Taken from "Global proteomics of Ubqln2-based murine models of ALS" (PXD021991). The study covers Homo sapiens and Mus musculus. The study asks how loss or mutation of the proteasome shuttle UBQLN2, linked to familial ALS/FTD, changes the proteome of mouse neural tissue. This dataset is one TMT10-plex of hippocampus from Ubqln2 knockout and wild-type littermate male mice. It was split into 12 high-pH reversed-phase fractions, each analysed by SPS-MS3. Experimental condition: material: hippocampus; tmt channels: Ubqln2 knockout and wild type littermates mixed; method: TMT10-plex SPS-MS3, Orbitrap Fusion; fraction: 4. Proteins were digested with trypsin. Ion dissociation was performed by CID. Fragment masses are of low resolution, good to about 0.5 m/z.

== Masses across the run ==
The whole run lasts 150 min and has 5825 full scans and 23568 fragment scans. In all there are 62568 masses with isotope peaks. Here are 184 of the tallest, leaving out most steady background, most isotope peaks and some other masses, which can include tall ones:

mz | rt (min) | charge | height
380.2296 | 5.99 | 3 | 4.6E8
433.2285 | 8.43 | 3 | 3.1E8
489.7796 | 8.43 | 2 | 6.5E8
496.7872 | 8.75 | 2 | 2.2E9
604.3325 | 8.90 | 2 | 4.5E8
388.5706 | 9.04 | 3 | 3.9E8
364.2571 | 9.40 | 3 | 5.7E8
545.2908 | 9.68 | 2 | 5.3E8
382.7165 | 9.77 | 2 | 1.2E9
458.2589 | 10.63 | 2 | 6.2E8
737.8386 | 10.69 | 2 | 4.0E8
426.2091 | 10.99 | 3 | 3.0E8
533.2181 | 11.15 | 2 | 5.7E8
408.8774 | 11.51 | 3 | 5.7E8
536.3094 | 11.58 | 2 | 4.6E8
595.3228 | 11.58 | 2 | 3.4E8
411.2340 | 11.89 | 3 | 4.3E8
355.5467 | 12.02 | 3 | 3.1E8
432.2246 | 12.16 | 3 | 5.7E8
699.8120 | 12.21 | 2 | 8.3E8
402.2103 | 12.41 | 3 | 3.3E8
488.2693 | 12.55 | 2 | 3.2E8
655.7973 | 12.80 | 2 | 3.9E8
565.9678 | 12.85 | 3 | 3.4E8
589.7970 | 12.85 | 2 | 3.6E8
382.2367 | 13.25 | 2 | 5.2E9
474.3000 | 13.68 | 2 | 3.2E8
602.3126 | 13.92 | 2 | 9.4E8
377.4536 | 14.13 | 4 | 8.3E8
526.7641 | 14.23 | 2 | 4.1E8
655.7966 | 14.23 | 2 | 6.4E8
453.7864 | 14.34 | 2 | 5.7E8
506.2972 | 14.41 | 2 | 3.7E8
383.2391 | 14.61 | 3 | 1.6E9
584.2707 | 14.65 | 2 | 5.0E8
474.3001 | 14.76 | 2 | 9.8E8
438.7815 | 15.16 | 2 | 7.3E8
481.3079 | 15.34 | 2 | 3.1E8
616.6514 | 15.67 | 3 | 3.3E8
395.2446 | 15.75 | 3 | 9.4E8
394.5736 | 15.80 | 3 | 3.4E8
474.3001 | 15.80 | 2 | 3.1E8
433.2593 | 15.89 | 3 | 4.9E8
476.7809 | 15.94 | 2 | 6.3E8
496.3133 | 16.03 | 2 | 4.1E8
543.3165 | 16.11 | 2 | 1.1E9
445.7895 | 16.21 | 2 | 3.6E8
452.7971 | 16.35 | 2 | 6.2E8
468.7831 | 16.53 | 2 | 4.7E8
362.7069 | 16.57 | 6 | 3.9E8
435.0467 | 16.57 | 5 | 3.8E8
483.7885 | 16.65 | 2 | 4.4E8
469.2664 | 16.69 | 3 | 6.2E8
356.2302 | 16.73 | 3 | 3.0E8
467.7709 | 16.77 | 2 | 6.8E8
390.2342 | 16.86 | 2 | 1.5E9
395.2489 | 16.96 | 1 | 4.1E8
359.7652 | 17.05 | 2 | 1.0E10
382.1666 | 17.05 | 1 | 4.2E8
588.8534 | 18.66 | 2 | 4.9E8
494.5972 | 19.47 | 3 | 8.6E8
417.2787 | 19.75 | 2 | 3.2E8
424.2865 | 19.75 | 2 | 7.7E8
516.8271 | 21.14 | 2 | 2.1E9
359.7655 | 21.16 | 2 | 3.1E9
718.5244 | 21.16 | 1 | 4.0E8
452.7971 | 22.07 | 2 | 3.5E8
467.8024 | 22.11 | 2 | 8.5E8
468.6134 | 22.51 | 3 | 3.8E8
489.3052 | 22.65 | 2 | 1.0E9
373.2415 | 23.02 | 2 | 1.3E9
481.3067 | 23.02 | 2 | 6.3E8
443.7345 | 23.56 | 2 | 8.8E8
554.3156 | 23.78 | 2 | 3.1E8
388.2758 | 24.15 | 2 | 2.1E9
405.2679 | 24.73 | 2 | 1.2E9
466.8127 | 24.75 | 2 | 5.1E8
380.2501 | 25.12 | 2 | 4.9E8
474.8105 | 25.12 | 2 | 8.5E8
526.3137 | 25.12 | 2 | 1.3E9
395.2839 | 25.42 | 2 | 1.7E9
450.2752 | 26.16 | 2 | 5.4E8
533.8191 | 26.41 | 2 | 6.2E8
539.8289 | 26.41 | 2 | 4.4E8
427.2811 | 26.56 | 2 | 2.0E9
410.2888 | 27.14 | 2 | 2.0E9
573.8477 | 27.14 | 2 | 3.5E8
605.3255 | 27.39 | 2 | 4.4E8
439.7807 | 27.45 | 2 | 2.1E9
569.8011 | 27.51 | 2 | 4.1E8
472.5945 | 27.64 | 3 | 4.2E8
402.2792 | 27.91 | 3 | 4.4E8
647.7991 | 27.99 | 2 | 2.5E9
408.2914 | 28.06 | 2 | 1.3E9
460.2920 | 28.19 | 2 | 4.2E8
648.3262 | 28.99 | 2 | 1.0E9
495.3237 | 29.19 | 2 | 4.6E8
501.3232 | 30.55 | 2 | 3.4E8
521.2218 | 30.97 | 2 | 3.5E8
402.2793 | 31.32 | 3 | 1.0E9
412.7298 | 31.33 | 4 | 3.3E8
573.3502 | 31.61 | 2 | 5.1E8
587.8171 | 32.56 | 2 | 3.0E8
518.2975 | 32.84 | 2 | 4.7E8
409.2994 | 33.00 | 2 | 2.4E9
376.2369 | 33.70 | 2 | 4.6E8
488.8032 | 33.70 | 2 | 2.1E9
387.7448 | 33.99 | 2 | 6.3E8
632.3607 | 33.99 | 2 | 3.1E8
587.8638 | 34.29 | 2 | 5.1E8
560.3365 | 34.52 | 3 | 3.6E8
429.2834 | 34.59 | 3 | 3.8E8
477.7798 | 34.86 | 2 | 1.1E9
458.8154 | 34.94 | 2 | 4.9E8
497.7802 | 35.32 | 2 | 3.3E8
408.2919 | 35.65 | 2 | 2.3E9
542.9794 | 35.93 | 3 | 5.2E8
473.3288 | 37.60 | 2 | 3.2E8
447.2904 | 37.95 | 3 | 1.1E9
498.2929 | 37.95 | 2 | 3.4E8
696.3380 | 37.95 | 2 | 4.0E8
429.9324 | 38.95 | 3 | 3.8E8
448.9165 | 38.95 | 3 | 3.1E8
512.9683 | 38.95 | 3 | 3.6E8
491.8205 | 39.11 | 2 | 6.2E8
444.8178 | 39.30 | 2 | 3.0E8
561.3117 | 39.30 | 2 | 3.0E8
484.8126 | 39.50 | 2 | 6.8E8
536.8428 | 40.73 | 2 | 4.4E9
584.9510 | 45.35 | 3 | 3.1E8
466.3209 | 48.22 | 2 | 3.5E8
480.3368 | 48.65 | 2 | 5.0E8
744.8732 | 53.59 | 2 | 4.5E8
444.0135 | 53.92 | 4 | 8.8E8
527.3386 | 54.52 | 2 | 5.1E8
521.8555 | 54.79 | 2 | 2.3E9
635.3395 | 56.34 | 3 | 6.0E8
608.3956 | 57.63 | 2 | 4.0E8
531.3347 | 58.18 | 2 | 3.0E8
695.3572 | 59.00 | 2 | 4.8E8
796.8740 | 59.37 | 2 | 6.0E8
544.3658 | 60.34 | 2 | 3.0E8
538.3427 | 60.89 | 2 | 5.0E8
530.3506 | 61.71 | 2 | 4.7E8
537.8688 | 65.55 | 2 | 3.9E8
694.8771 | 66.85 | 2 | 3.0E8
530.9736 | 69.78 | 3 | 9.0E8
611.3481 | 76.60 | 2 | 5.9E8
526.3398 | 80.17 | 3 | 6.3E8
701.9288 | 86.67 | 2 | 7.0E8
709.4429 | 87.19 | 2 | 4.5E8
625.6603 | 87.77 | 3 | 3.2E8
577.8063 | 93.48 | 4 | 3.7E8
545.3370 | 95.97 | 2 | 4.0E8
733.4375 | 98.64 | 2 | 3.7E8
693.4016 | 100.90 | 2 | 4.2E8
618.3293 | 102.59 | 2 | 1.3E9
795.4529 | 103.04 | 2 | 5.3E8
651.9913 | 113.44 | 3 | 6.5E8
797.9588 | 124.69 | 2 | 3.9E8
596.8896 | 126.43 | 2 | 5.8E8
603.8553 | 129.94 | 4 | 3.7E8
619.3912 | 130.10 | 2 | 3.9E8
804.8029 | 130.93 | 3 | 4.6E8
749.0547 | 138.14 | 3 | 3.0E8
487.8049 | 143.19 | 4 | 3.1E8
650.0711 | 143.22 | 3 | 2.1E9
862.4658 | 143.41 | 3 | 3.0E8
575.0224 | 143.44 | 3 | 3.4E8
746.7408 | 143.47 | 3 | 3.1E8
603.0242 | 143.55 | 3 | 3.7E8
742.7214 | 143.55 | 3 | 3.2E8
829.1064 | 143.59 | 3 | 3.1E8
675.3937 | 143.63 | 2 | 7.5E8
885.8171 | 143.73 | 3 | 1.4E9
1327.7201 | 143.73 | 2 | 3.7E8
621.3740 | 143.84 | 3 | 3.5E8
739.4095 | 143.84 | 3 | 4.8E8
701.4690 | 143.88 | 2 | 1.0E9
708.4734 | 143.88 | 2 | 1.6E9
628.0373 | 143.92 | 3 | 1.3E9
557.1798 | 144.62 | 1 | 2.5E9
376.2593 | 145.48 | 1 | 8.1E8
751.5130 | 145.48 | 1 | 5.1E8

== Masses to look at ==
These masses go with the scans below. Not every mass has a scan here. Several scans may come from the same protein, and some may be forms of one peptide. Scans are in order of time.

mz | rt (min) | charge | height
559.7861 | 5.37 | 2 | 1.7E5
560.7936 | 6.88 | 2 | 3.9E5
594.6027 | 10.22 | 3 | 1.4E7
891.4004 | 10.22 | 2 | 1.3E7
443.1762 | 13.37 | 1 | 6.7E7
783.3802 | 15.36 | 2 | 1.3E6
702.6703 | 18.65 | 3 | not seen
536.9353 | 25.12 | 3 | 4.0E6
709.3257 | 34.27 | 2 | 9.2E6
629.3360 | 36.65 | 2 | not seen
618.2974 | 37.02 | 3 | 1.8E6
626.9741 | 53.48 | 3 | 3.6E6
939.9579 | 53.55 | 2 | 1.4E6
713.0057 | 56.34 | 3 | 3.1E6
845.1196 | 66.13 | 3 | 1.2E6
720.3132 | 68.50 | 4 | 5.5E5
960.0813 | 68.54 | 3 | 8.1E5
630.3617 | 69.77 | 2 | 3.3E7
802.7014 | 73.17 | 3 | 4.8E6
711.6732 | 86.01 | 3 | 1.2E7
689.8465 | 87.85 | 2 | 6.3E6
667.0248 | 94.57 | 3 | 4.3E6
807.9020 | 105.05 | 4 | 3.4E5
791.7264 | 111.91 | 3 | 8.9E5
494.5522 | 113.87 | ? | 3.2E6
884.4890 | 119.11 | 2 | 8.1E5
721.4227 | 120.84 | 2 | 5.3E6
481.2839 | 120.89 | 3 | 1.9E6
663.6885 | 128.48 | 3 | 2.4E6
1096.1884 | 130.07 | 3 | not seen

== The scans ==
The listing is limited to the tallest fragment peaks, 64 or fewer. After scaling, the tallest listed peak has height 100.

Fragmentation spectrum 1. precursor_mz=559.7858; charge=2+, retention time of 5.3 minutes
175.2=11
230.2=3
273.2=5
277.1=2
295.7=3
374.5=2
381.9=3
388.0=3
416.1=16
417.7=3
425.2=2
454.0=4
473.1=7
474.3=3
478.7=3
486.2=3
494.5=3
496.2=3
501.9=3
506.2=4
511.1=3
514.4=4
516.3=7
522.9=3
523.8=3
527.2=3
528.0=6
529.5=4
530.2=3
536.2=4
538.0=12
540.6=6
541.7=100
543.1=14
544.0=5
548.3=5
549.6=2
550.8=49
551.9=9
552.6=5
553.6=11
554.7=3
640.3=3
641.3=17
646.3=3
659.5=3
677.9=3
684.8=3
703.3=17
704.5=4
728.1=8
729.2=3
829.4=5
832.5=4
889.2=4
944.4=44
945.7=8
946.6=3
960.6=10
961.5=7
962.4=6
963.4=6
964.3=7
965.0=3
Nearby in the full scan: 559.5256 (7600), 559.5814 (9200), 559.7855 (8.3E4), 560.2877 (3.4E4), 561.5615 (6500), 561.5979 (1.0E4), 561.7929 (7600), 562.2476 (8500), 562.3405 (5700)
Matches:
1) [TMT6plex]-GEGPASTDR - very high, 99%
Labelled peaks:
175.2: y1
416.1: b2
473.1: b3
474.3: b3 13C
550.8: precursor-H2O^2
641.3: b5
646.3: y6
703.3: y7
704.5: y7 13C
728.1: b6
729.2: b6 13C
829.4: b7
944.4: b8

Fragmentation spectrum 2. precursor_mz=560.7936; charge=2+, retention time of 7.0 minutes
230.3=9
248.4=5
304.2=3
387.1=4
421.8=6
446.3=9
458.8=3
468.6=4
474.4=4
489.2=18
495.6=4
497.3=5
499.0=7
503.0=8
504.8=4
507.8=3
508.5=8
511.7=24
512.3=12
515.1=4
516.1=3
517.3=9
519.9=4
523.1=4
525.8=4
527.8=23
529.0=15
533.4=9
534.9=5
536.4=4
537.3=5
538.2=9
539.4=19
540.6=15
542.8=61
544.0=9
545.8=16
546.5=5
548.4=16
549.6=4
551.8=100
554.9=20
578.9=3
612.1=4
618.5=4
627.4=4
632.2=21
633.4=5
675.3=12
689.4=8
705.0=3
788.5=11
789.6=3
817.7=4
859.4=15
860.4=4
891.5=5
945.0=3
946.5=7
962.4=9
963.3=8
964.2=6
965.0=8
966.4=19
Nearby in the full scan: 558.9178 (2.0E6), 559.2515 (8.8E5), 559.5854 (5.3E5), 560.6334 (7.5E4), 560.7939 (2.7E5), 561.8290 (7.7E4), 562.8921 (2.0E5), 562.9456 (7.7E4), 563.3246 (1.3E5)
Matches:
1) [TMT6plex]-SEGEGVASR - very high, 99%
Labelled peaks:
446.3: b2
489.2: y5
551.8: precursor-H2O^2
632.2: b4
675.3: y7
689.4: b5
859.4: b7
860.4: b7 13C
946.5: b8

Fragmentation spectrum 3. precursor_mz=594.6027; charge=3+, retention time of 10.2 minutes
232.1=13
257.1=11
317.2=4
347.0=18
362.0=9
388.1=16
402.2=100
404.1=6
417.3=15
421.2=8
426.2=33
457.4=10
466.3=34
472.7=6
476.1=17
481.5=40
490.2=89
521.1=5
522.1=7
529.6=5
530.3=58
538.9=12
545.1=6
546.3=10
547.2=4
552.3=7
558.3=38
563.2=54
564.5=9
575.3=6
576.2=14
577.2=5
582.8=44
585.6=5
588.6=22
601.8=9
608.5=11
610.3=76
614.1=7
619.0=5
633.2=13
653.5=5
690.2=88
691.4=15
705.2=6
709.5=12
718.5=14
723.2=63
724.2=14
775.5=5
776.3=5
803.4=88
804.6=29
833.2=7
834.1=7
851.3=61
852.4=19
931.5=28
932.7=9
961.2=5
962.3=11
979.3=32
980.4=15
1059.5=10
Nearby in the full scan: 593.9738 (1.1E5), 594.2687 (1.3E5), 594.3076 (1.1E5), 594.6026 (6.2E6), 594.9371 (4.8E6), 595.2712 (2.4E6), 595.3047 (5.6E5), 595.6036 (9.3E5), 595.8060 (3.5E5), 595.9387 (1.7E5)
Matches:
1) [TMT6plex]-SNDSGIQQC[Carbamidomethyl]SEDGR - very high, 99%
Labelled peaks:
232.1: y2
317.2: b1
347.0: y3
362.0: y6^2
417.3: y7-H2O^2
426.2: y7^2
457.4: b7-H2O^2
466.3: b7^2
476.1: y4
490.2: y8^2
530.3: b8^2
545.1: y5-H2O
546.3: b3
547.2: b3 13C
563.2: y5
575.3: y10^2
588.6: precursor-H2O^3
610.3: b9^2
619.0: y11^2
633.2: b4
690.2: b5
691.4: b5 13C
705.2: y6-H2O
709.5: b11-H2O^2
718.5: b11^2
723.2: y6
724.2: y6 13C
803.4: b6
833.2: y7-H2O
851.3: y7
852.4: y7 13C
931.5: b7
962.3: y8-NH3
979.3: y8
980.4: y8 13C
1059.5: b8

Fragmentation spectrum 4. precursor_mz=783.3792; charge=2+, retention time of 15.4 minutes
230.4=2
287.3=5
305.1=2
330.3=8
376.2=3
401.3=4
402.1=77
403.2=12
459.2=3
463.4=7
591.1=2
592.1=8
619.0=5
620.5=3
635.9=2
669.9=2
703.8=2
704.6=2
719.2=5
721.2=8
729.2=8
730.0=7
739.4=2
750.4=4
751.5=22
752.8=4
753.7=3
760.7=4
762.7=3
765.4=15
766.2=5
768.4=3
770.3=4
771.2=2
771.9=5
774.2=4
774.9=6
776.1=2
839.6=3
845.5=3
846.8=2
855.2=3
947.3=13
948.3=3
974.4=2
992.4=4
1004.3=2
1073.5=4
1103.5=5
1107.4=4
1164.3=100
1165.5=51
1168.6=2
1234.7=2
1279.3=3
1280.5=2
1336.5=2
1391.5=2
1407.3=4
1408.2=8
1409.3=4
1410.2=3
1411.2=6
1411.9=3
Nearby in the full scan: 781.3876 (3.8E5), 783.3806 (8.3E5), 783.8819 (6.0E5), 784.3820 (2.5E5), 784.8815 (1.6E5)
Matches:
1) [TMT6plex]-GN[Deamidated]GC[Carbamidomethyl]PEEESK[TMT6plex] - high, 95%
Labelled peaks:
376.2: y1
402.1: b2
403.2: b2 13C
459.2: b3
463.4: y2
591.1: a4
592.1: y3
619.0: b4
721.2: y4
774.2: precursor-H2O^2
947.3: y6
948.3: y6 13C
974.4: b7
1103.5: b8
1107.4: y7
1164.3: y8
1279.3: y9

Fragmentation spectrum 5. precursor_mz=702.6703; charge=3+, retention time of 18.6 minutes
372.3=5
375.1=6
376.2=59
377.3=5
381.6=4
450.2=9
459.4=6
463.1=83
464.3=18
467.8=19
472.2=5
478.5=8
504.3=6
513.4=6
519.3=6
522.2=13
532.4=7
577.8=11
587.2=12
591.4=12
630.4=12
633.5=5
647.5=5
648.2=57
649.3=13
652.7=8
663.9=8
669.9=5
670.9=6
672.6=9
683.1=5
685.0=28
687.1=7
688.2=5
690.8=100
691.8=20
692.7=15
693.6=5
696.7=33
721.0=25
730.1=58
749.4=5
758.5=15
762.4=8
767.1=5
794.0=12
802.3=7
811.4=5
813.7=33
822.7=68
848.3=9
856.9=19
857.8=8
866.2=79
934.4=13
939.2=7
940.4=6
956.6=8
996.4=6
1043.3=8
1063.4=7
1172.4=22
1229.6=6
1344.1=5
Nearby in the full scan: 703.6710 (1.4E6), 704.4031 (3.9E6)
Matches:
1) [TMT6plex]-DSSEGPPGSEGDGGGQSK[TMT6plex] - very high, 99%
Labelled peaks:
376.2: y1
377.3: y1 13C
381.6: y6^2
450.2: b7^2
463.1: y2
467.8: y8^2
519.3: b3
522.2: b9^2
532.4: y9^2
577.8: b10-H2O^2
587.2: b10^2
591.4: y3
648.2: b4 or y4
652.7: y12^2
663.9: b12-H2O^2
672.6: b12^2
696.7: precursor-H2O^3
730.1: y14^2 or b14^2
749.4: b15-H2O^2
758.5: b15^2
762.4: y6
802.3: b6
822.7: b16^2
856.9: b17-H2O^2
866.2: b17^2
934.4: y8
1043.3: b9
1063.4: y9
1172.4: b10
1229.6: b11

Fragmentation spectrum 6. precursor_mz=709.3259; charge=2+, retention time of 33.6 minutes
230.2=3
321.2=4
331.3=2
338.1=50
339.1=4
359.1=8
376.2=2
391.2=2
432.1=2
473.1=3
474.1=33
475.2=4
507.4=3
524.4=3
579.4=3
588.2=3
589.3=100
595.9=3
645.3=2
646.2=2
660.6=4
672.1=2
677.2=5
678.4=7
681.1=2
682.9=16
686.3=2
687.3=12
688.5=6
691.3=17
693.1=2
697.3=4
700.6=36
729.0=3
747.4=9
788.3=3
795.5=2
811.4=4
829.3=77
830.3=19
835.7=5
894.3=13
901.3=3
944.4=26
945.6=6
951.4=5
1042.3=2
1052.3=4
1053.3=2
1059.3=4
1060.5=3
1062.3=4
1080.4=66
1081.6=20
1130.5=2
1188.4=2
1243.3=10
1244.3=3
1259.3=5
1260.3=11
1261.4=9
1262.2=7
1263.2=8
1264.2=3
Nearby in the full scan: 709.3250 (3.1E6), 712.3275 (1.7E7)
Matches:
1) [TMT6plex]-EDDGTFGEYR - very high, 99%
Labelled peaks:
321.2: y2-NH3
338.1: y2
359.1: b1
474.1: b2
475.2: b2 13C
589.3: b3
646.2: b4
700.6: precursor-H2O^2
747.4: b5
829.3: y7
830.3: y7 13C
894.3: b6
944.4: y8
951.4: b7
1042.3: y9-NH3
1059.3: y9
1060.5: y9 13C
1062.3: b8-H2O
1080.4: b8
1081.6: b8 13C
1243.3: b9
1244.3: b9 13C

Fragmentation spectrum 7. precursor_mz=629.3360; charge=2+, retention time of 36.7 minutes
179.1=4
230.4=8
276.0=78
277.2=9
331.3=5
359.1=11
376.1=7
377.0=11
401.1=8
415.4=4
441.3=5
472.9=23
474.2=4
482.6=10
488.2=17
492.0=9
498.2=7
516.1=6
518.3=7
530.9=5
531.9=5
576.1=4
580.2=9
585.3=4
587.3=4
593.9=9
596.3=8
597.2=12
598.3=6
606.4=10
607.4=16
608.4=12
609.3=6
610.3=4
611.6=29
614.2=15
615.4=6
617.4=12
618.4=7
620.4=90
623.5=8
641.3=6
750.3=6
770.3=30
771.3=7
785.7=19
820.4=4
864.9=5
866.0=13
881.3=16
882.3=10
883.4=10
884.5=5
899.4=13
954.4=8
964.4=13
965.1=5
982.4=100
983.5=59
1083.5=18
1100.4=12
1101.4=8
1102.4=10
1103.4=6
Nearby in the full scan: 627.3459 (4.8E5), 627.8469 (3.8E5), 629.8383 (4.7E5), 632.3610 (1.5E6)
Matches:
1) [TMT6plex]-ENPAELAER - very high, 99%
Labelled peaks:
331.3: a1
359.1: b1
488.2: y4
620.4: precursor-H2O^2
641.3: b4
770.3: b5
771.3: b5 13C
881.3: y8-H2O
883.4: b6
884.5: b6 13C
899.4: y8
954.4: b7
1083.5: b8

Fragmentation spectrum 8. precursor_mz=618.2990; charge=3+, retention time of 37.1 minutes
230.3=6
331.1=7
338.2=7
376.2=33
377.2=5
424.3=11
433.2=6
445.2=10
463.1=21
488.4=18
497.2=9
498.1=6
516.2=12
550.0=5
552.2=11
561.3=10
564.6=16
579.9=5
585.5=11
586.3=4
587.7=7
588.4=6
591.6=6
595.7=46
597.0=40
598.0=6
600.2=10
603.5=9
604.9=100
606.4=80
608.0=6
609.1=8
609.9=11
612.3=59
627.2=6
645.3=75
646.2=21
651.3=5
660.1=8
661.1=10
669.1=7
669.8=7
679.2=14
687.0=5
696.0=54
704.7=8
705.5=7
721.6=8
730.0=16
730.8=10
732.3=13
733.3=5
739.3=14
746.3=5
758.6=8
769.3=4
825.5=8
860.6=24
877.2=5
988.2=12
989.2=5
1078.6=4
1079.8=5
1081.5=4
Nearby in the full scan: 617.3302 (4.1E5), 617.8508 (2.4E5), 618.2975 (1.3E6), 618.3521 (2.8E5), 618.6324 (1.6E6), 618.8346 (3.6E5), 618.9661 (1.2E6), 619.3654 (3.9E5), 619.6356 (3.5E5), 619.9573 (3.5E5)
Matches:
1) VSEEAESQQWDTSK[TMT6plex] - very high, 99%
Labelled peaks:
376.2: y1
377.2: y1 13C
433.2: y5^2
445.2: b4
463.1: y2
497.2: y6^2
516.2: b5
561.3: y7^2
587.7: b10^2
604.9: y8^2
612.3: precursor-H2O^3
627.2: b6-H2O
645.3: b6 or b11^2
679.2: y4
696.0: b12^2
704.7: y10^2
732.3: b7
733.3: b7 13C
739.3: b13^2
769.3: y11^2
988.2: b9
989.2: b9 13C

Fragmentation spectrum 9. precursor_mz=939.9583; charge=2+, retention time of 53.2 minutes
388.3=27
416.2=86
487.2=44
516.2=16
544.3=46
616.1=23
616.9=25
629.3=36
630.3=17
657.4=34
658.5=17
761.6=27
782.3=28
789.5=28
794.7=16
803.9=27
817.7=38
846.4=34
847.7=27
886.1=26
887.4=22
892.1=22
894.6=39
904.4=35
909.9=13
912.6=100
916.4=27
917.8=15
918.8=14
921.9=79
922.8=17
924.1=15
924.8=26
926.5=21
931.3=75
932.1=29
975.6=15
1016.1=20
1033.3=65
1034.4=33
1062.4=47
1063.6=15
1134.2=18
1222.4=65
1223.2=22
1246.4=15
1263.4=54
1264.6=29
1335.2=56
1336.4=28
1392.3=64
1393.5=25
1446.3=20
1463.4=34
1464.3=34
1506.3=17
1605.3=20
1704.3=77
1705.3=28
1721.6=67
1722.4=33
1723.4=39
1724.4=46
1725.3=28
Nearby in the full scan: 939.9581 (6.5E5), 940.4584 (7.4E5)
Matches:
1) [TMT6plex]-GEQLC[Carbamidomethyl]SETEENVVR - very high, 99%
Labelled peaks:
388.3: a2
416.2: b2
487.2: y4
516.2: a3
544.3: b3
616.1: y5
629.3: a4
657.4: b4
658.5: b4 13C
846.4: y7
886.1: b6-H2O
887.4: b6-NH3
904.4: b6
931.3: precursor-H2O^2
975.6: y8
1033.3: b7
1034.4: b7 13C
1062.4: y9
1063.6: y9 13C
1222.4: y10
1223.2: y10 13C
1246.4: b9-NH3
1263.4: b9
1264.6: b9 13C
1335.2: y11
1336.4: y11 13C
1392.3: b10
1393.5: b10 13C
1463.4: y12
1464.3: y12 13C

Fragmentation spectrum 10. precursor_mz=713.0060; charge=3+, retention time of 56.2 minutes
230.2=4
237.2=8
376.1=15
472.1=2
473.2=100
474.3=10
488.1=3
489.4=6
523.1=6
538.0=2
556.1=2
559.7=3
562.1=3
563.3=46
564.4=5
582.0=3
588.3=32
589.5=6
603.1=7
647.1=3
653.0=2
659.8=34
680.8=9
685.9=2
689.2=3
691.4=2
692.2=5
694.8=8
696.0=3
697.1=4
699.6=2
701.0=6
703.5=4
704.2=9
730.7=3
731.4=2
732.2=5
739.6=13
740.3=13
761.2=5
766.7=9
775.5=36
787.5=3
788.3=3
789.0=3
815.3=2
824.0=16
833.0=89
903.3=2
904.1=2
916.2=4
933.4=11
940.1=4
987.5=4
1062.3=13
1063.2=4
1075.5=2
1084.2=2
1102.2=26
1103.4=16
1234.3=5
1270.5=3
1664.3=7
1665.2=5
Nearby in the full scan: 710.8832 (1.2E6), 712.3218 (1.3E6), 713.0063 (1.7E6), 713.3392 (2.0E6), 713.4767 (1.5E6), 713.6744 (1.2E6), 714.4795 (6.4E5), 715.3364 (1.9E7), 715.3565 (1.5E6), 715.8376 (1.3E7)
Matches:
1) [TMT6plex]-DSMPTATEGDDEADPK[TMT6plex] - very high, 99%
Labelled peaks:
237.2: y2^2
376.1: y1
473.2: y2
474.3: y2 13C
563.3: b3
564.4: b3 13C
588.3: y3
739.6: b12^2 or y12^2
761.2: b5
766.7: b13-H2O^2 or b13-NH3^2
775.5: b13^2
788.3: y5
824.0: b14-H2O^2
833.0: b14^2
903.3: y6
933.4: b7
1062.3: b8
1063.2: b8 13C
1075.5: y8
1234.3: b10

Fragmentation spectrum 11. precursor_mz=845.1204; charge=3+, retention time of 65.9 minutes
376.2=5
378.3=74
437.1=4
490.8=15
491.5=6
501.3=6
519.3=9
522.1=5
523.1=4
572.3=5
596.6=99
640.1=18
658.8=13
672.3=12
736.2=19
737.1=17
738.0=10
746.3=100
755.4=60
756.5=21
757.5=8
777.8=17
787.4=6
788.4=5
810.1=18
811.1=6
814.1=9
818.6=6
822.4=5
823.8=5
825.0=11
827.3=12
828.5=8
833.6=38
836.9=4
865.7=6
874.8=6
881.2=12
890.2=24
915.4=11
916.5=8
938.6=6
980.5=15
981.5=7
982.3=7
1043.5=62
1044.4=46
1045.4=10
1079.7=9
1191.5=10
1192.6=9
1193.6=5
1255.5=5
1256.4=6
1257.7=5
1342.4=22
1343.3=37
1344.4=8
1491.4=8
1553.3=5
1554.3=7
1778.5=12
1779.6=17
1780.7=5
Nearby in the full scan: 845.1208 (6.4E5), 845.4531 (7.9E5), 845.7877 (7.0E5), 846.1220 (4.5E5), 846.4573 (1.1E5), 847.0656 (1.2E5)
Matches:
1) [TMT6plex]-SLAASGAQQPDSPGGPQPPGQK[TMT6plex] - very high, 99%
Labelled peaks:
376.2: y1
378.3: y5^2
490.8: y7^2
501.3: b3
519.3: y8^2
572.3: b4
596.6: y10^2
640.1: y11^2
672.3: b12^2
746.3: y13^2
755.4: y5
756.5: y5 13C
777.8: b15^2
787.4: b7
810.1: y14^2
881.2: b17-H2O^2
890.2: b17^2
915.4: b8
916.5: b8 13C
980.5: y7
1043.5: b9
1044.4: b9 13C
1079.7: b21^2
1191.5: y10
1192.6: y10 13C
1255.5: b11
1342.4: b12

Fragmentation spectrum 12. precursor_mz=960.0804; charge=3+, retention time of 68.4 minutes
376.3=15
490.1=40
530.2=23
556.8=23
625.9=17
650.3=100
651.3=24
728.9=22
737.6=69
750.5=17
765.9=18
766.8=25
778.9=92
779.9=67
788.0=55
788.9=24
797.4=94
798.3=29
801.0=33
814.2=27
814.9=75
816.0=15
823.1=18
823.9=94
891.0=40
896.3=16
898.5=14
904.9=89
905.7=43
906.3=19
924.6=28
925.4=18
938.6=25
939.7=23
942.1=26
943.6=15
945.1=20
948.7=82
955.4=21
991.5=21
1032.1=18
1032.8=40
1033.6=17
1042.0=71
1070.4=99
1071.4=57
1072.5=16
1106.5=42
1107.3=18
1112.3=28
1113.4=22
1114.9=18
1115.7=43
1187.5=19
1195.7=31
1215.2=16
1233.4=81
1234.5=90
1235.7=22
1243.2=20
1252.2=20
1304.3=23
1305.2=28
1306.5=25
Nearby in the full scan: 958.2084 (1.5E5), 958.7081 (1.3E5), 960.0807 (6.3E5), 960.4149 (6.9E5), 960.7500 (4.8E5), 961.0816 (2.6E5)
Matches:
1) [TMT6plex]-YHGYSC[Carbamidomethyl]DC[Carbamidomethyl]SNTAYDGTFC[Carbamidomethyl]NK[TMT6plex] - very high, 99%
Labelled peaks:
376.3: y1
490.1: y2
530.2: b2
556.8: b7^2
650.3: y3
651.3: y3 13C
737.6: b10^2
778.9: b11-H2O^2
788.0: b11^2
797.4: y4
798.3: y4 13C
814.2: b12-H2O^2
898.5: y5
904.9: b13^2
955.4: y6
1070.4: y7
1071.4: y7 13C
1112.3: b7
1113.4: b7 13C
1114.9: b17^2
1233.4: y8
1252.2: b19^2
1304.3: y9

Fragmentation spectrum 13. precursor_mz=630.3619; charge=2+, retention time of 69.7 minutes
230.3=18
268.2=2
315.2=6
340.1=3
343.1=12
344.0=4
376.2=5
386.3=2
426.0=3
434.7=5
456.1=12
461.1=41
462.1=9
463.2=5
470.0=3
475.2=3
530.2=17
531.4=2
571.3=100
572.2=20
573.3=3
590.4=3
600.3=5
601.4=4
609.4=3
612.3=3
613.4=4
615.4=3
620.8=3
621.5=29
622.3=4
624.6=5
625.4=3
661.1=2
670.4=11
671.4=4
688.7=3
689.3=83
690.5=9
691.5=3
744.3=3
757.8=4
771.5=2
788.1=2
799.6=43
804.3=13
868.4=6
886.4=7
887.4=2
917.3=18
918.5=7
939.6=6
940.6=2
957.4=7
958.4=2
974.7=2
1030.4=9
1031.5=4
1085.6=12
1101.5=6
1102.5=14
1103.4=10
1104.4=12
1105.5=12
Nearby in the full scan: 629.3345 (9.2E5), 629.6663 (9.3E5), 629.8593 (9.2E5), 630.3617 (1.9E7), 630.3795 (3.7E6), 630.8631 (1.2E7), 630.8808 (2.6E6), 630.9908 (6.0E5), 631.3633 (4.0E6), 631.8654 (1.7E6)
Matches:
1) [TMT6plex]-LLDVESAQR - very high, 99%
Labelled peaks:
315.2: a1
343.1: b1
456.1: b2
461.1: y4
462.1: y4 13C
571.3: b3
621.5: precursor-H2O^2
670.4: b4
671.4: b4 13C
689.3: y6
690.5: y6 13C
799.6: b5
804.3: y7
868.4: b6-H2O
886.4: b6
887.4: b6 13C
917.3: y8
918.5: y8 13C
939.6: b7-H2O
940.6: b7-H2O 13C
957.4: b7
958.4: b7 13C
1085.6: b8

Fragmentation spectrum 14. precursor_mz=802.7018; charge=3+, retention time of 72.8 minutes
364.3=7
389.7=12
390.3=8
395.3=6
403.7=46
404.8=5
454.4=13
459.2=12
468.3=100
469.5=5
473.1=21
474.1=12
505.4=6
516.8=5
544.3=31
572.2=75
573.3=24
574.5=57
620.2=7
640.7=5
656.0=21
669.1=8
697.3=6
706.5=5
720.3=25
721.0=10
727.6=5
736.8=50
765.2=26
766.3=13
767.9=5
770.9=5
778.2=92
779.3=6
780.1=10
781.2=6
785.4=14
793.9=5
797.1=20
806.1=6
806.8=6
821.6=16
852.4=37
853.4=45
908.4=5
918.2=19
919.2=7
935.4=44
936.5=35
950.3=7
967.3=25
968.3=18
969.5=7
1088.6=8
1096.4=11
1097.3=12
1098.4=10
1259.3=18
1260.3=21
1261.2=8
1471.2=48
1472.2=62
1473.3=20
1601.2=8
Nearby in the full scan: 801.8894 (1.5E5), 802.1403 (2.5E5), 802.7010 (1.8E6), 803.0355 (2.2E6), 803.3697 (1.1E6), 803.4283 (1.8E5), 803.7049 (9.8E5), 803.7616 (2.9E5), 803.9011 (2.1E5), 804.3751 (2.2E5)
Matches:
1) [TMT6plex]-ENVPHEPDYEDSPC[Carbamidomethyl]LYGR - very high, 99%
Labelled peaks:
395.3: y3
403.7: b5^2
468.3: b6^2
473.1: b2
516.8: b7^2
544.3: a3
572.2: b3
573.3: b3 13C
574.5: b8^2
656.0: b9^2
669.1: b4
720.3: b10^2
736.8: y12^2
765.2: y6
766.3: y6 13C
778.2: b11^2
806.1: b5
821.6: b12^2
852.4: y7
918.2: y15^2 or b6-NH3
935.4: b6
967.3: y8
968.3: y8 13C
1096.4: y9
1259.3: y10
1471.2: y12

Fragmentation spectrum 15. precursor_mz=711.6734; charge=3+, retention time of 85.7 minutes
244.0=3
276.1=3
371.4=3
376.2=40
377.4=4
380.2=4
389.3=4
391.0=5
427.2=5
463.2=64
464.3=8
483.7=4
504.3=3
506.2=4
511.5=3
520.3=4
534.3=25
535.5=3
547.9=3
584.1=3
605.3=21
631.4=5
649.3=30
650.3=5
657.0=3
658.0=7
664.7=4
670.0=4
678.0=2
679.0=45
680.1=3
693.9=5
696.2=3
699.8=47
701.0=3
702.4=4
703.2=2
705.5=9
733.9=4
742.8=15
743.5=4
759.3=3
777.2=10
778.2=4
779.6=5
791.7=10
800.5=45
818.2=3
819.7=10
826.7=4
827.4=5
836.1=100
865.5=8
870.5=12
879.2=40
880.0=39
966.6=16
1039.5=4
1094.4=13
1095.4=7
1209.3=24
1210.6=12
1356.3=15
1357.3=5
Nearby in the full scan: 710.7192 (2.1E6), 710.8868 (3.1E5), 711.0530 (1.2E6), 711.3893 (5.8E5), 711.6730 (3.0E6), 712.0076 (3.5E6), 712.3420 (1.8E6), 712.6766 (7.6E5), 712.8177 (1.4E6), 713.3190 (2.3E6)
Matches:
1) [TMT6plex]-TEEDDFQDFQDASK[TMT6plex] - very high, 99%
Labelled peaks:
376.2: y1
389.3: y5^2
463.2: y2
464.3: y2 13C
520.3: y7^2
534.3: y3
547.9: b7^2
605.3: b8^2
649.3: y4
650.3: y4 13C
658.0: y9^2
679.0: b9^2
705.5: precursor-H2O^3
742.8: b10^2
759.3: y5-H2O
777.2: y5
778.2: y5 13C
791.7: b11-H2O^2 or b11-NH3^2
800.5: b11^2
836.1: b12^2
870.5: b13-H2O^2
879.2: b13^2
966.6: b6
1039.5: y7
1094.4: b7
1095.4: b7 13C
1209.3: b8
1356.3: b9
1357.3: b9 13C

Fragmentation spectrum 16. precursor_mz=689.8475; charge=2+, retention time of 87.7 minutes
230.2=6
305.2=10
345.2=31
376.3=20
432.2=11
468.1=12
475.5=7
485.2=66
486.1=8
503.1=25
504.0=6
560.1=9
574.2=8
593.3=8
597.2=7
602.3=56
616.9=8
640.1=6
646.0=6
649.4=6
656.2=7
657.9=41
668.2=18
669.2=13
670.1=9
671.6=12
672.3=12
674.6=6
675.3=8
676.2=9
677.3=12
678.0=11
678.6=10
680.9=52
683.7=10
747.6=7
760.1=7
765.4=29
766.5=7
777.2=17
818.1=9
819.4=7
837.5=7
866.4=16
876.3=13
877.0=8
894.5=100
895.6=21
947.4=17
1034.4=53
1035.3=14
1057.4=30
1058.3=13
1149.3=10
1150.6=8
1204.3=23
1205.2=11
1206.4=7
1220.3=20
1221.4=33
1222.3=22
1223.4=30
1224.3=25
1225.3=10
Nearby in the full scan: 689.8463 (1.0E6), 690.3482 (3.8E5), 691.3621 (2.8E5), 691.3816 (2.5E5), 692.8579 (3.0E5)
Matches:
1) [TMT6plex]-DSAVYEYFR - very high, 99%
Labelled peaks:
305.2: y2-NH3
345.2: b1
432.2: b2
468.1: y3-NH3
485.2: y3
486.1: y3 13C
503.1: b3
504.0: b3 13C
574.2: a4
597.2: y4-NH3
602.3: b4
680.9: precursor-H2O^2
765.4: b5
766.5: b5 13C
777.2: y5
866.4: a6
876.3: y6
894.5: b6
895.6: b6 13C
947.4: y7
1034.4: y8
1035.3: y8 13C
1057.4: b7
1058.3: b7 13C

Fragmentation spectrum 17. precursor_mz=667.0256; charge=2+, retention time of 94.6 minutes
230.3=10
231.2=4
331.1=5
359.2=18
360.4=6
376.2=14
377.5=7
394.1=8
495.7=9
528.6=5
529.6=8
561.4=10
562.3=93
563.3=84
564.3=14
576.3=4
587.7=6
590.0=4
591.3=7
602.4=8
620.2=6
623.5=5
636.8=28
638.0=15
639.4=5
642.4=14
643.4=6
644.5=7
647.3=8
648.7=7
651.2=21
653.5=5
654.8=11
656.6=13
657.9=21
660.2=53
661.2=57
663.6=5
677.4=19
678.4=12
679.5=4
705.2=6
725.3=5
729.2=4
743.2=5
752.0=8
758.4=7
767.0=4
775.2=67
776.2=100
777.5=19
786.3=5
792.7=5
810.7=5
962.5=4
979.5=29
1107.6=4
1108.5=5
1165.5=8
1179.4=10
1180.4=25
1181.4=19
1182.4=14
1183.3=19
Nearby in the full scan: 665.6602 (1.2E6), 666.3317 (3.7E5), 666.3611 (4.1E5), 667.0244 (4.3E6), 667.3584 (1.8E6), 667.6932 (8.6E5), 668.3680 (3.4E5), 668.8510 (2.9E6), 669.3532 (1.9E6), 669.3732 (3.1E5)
Matches: unknown

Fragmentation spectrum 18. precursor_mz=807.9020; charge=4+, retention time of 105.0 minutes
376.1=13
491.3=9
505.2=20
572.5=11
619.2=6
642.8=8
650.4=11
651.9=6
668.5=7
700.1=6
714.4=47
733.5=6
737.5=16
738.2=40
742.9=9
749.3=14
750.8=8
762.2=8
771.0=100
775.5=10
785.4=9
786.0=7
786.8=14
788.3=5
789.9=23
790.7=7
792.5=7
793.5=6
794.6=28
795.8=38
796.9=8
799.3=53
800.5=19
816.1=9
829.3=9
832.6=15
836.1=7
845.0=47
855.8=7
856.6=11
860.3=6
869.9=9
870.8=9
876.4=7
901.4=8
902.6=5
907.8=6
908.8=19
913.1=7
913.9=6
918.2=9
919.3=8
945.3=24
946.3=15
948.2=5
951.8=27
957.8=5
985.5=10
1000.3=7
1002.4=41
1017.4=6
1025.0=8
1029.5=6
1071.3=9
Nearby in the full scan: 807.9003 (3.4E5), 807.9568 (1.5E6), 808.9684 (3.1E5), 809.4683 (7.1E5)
Matches:
1) [TMT6plex]-TPDSNGDLDTGSELGPGSPAPTAEEVEK[TMT6plex] - high, 90%
Labelled peaks:
376.1: y1
505.2: y2
650.4: y10^2
733.5: y4
771.0: y13^2
799.3: y14^2
845.0: b15^2
1029.5: b8

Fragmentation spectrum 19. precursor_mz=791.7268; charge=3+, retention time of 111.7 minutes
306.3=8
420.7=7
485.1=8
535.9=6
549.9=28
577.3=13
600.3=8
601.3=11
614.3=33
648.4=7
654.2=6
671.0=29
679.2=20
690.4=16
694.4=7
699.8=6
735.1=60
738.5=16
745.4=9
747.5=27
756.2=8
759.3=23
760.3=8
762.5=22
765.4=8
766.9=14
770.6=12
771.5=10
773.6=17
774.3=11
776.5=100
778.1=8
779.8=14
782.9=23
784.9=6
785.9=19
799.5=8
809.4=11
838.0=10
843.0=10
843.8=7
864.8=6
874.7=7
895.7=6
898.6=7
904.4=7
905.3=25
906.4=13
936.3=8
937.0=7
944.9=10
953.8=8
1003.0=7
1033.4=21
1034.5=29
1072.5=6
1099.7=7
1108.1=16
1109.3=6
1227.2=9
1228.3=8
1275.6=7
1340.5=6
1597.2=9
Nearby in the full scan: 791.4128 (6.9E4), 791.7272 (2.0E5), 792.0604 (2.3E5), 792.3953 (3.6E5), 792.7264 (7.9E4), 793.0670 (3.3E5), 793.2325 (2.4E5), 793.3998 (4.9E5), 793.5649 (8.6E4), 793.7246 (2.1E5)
Matches:
1) [TMT6plex]-VRPEEEEELQEPLMEMR - very high, 99%
Labelled peaks:
306.3: y2
420.7: b5^2
485.1: b6^2 or b2
549.9: b7^2
614.3: b8^2
671.0: b9^2
679.2: y5
735.1: b10^2
759.3: y6-NH3
760.3: y6-NH3 13C
776.5: y6
785.9: precursor-H2O^3
799.5: b11^2
904.4: b13^2
905.3: y7
906.4: y7 13C
944.9: y15^2
1033.4: y8
1034.5: b15^2
1275.6: y10
1340.5: b9

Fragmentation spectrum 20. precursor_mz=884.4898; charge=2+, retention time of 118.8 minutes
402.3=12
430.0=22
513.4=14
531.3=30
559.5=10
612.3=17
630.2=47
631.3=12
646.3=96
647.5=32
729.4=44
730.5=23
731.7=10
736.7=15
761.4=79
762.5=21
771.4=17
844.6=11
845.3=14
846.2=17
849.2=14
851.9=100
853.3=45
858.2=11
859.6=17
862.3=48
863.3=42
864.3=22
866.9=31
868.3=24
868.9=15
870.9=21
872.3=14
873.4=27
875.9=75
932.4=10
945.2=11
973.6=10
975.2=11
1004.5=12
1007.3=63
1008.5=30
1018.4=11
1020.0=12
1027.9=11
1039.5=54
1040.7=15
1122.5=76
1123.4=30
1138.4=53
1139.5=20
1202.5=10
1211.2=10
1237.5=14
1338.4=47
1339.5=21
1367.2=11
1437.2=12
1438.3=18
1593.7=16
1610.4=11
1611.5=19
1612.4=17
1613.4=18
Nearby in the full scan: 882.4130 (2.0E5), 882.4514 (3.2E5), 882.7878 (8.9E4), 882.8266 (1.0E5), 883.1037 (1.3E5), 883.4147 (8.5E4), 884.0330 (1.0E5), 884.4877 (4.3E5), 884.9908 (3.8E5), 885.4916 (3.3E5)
Matches:
1) [TMT6plex]-TVTVVYDDSTGLIR - very high, 99%
Labelled peaks:
402.3: a2
430.0: b2
513.4: b3-H2O
531.3: b3
559.5: y5
612.3: b4-H2O
630.2: b4
631.3: b4 13C
646.3: y6
729.4: b5
730.5: b5 13C
761.4: y7
762.5: y7 13C
1007.3: b7
1008.5: b7 13C
1039.5: y9
1122.5: b8
1123.4: b8 13C
1138.4: y10
1139.5: y10 13C
1237.5: y11
1338.4: y12
1339.5: y12 13C
1593.7: b13

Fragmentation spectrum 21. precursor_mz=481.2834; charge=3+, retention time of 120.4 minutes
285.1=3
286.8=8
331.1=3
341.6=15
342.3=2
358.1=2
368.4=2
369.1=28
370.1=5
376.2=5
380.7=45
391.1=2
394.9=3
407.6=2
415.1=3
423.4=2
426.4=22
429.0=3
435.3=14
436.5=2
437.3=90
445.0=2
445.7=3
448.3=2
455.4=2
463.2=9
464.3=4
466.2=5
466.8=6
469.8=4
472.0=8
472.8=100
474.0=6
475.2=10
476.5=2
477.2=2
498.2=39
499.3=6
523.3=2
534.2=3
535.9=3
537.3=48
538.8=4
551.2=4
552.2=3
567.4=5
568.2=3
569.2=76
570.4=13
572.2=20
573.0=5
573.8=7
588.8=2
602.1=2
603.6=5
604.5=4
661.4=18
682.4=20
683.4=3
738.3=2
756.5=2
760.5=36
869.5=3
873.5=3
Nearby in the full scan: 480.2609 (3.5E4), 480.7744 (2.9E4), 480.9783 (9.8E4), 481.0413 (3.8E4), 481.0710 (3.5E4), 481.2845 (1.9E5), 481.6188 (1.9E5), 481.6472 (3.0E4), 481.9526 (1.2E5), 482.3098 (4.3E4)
Matches:
1) [TMT6plex]-AFVNVLAEPPR - very high, 99%
Labelled peaks:
285.1: y5^2
341.6: y6^2
369.1: y3
370.1: y3 13C
380.7: b5^2
437.3: b6^2
472.8: b7^2
475.2: precursor-H2O^3
498.2: y4
499.3: y4 13C
537.3: b8^2
569.2: y5
661.4: b4
682.4: y6
683.4: y6 13C
760.5: b5
873.5: b6

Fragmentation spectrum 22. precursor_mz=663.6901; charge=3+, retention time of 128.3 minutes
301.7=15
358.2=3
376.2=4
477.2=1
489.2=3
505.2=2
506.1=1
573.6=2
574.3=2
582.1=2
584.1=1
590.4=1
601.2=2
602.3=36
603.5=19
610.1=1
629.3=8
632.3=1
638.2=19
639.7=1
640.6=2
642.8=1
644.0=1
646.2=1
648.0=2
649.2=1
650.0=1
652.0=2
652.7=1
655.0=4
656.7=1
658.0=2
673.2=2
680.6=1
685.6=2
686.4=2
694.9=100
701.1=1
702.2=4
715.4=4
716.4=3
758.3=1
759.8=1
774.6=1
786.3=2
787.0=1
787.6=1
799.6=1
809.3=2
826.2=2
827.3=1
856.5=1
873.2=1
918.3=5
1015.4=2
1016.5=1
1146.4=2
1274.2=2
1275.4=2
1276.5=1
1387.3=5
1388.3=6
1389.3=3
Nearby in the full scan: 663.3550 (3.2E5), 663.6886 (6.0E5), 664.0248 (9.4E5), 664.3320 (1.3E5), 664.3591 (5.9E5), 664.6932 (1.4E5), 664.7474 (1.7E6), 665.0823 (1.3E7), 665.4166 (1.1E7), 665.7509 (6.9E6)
Matches:
1) [TMT6plex]-EQWLNN[Deamidated]MQIPEK[TMT6plex] - low, 50%
2) [TMT6plex]-EQWLN[Deamidated]NMQIPEK[TMT6plex] - low, 40%
Too few site-determining ions to place the modification firmly.
Labelled peaks for the leading candidate:
301.7: y3^2
376.2: y1
505.2: y2
573.6: b7^2
602.3: y3
603.5: y3 13C
638.2: b8^2
715.4: y4
1015.4: b6
1016.5: b6 13C

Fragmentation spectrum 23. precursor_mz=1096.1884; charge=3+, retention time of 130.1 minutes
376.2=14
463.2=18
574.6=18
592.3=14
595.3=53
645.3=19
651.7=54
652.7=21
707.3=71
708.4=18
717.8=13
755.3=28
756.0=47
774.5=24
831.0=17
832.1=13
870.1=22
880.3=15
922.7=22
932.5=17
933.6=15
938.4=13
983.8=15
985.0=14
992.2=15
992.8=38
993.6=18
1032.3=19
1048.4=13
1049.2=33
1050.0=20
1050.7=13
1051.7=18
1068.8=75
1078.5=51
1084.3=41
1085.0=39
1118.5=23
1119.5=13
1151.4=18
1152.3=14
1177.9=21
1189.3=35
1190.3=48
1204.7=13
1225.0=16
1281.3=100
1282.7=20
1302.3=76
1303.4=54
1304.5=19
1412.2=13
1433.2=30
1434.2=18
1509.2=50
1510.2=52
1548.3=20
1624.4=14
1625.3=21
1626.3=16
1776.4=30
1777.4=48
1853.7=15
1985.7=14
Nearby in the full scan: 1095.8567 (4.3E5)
Matches:
1) [TMT6plex]-GAESAESADAAIMNNDPNFTETIDESK[TMT6plex] as its M+1 isotope - moderate, 75%
2) [TMT6plex]-GAESAESADAAIMN[Deamidated]NDPNFTETIDESK[TMT6plex] - very low, 5%
3) [TMT6plex]-GAESAESADAAIMNN[Deamidated]DPNFTETIDESK[TMT6plex] - very low, 5%
Labelled peaks for the leading candidate:
376.2: y1
463.2: y2
592.3: y3
595.3: b11^2
645.3: b5
651.7: b12^2
707.3: y4
708.4: y4 13C
717.8: b13^2
755.3: y11^2
774.5: b14^2
870.1: y13^2
932.5: b8
992.8: y15^2
1032.3: y7-H2O
1049.2: y16^2
1050.7: y7
1084.3: y17^2
1118.5: b20^2 or b10
1151.4: y8
1152.3: y8 13C
1177.9: y19^2
1189.3: b11
1302.3: b12
1303.4: b12 13C
1412.2: b25^2
1776.4: b16

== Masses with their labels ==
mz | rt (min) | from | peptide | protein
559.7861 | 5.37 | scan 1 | [TMT6plex]-GEGPASTDR | Nrcam
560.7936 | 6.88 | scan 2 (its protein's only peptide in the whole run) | [TMT6plex]-SEGEGVASR | Xrn1 (rests on one peptide)
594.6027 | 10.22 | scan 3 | [TMT6plex]-SNDSGIQQC[Carbamidomethyl]SEDGR | Acap2
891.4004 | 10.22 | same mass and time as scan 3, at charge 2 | [TMT6plex]-SNDSGIQQC[Carbamidomethyl]SEDGR | Acap2
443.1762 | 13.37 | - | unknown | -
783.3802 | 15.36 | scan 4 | [TMT6plex]-GN[Deamidated]GC[Carbamidomethyl]PEEESK[TMT6plex] | Grik2
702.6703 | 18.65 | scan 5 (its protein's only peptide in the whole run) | [TMT6plex]-DSSEGPPGSEGDGGGQSK[TMT6plex] | Snrk (rests on one peptide)
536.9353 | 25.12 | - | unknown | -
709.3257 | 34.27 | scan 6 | [TMT6plex]-EDDGTFGEYR | a variant or close relative of Nrcam
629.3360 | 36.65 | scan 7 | [TMT6plex]-ENPAELAER | Efr3b
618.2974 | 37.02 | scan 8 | VSEEAESQQWDTSK[TMT6plex] | Sptbn1
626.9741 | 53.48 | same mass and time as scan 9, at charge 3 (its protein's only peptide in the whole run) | [TMT6plex]-GEQLC[Carbamidomethyl]SETEENVVR | Rrm2b (rests on one peptide)
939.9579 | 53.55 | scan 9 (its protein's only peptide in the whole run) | [TMT6plex]-GEQLC[Carbamidomethyl]SETEENVVR | Rrm2b (rests on one peptide)
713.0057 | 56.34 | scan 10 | [TMT6plex]-DSMPTATEGDDEADPK[TMT6plex] | Eefsec
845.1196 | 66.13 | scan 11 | [TMT6plex]-SLAASGAQQPDSPGGPQPPGQK[TMT6plex] | Habp4
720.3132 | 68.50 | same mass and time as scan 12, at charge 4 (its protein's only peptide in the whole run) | [TMT6plex]-YHGYSC[Carbamidomethyl]DC[Carbamidomethyl]SNTAYDGTFC[Carbamidomethyl]NK[TMT6plex] | Cntnap2 (rests on one peptide)
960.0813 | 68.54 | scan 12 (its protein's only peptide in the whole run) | [TMT6plex]-YHGYSC[Carbamidomethyl]DC[Carbamidomethyl]SNTAYDGTFC[Carbamidomethyl]NK[TMT6plex] | Cntnap2 (rests on one peptide)
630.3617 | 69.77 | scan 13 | [TMT6plex]-LLDVESAQR | Phactr1
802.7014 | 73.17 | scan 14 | [TMT6plex]-ENVPHEPDYEDSPC[Carbamidomethyl]LYGR | Phactr1
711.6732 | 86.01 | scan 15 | [TMT6plex]-TEEDDFQDFQDASK[TMT6plex] | Synrg
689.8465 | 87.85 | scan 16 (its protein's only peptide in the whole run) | [TMT6plex]-DSAVYEYFR | Grid1 (rests on one peptide)
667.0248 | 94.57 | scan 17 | unknown | -
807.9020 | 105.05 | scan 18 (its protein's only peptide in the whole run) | [TMT6plex]-TPDSNGDLDTGSELGPGSPAPTAEEVEK[TMT6plex] | Samd8 (rests on one peptide)
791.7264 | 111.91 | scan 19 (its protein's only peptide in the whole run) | [TMT6plex]-VRPEEEEELQEPLMEMR | Pigo (rests on one peptide)
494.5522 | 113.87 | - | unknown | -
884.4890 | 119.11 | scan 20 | [TMT6plex]-TVTVVYDDSTGLIR | Grik2
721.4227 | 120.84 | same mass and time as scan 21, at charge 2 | [TMT6plex]-AFVNVLAEPPR | Nrcam
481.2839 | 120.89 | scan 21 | [TMT6plex]-AFVNVLAEPPR | Nrcam
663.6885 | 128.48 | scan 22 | [TMT6plex]-EQWLNN[Deamidated]MQIPEK[TMT6plex] (site uncertain) | Sptbn1
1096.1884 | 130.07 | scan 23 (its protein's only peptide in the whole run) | [TMT6plex]-GAESAESADAAIMNNDPNFTETIDESK[TMT6plex] as its M+1 isotope (modification uncertain) | Cntnap2 (rests on one peptide)

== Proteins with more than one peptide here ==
- Scans 1, 6 and 21: 3 peptides of Neuronal cell adhesion molecule (Nrcam, Q810U4) or of its close relatives.
- Scans 4 and 20: 2 peptides of Glutamate receptor ionotropic, kainate 2 (Grik2, P39087). These scans cover residues 171-184 and 801-810 of its 908 residues.
- Scans 8 and 22: 2 peptides of Spectrin beta chain, non-erythrocytic 1 (Sptbn1, Q62261). These scans cover residues 869-880 and 2109-2122 of its 2363 residues.
- Scans 12 and 23: 2 peptides of Contactin-associated protein-like 2 (Cntnap2, Q9CPW0). These scans cover residues 984-1003 and 1301-1327 of its 1332 residues.
- Scans 13 and 14: 2 peptides of Phosphatase and actin regulator 1 (Phactr1, Q2M3X8). These scans cover residues 18-26 and 377-394 of its 580 residues.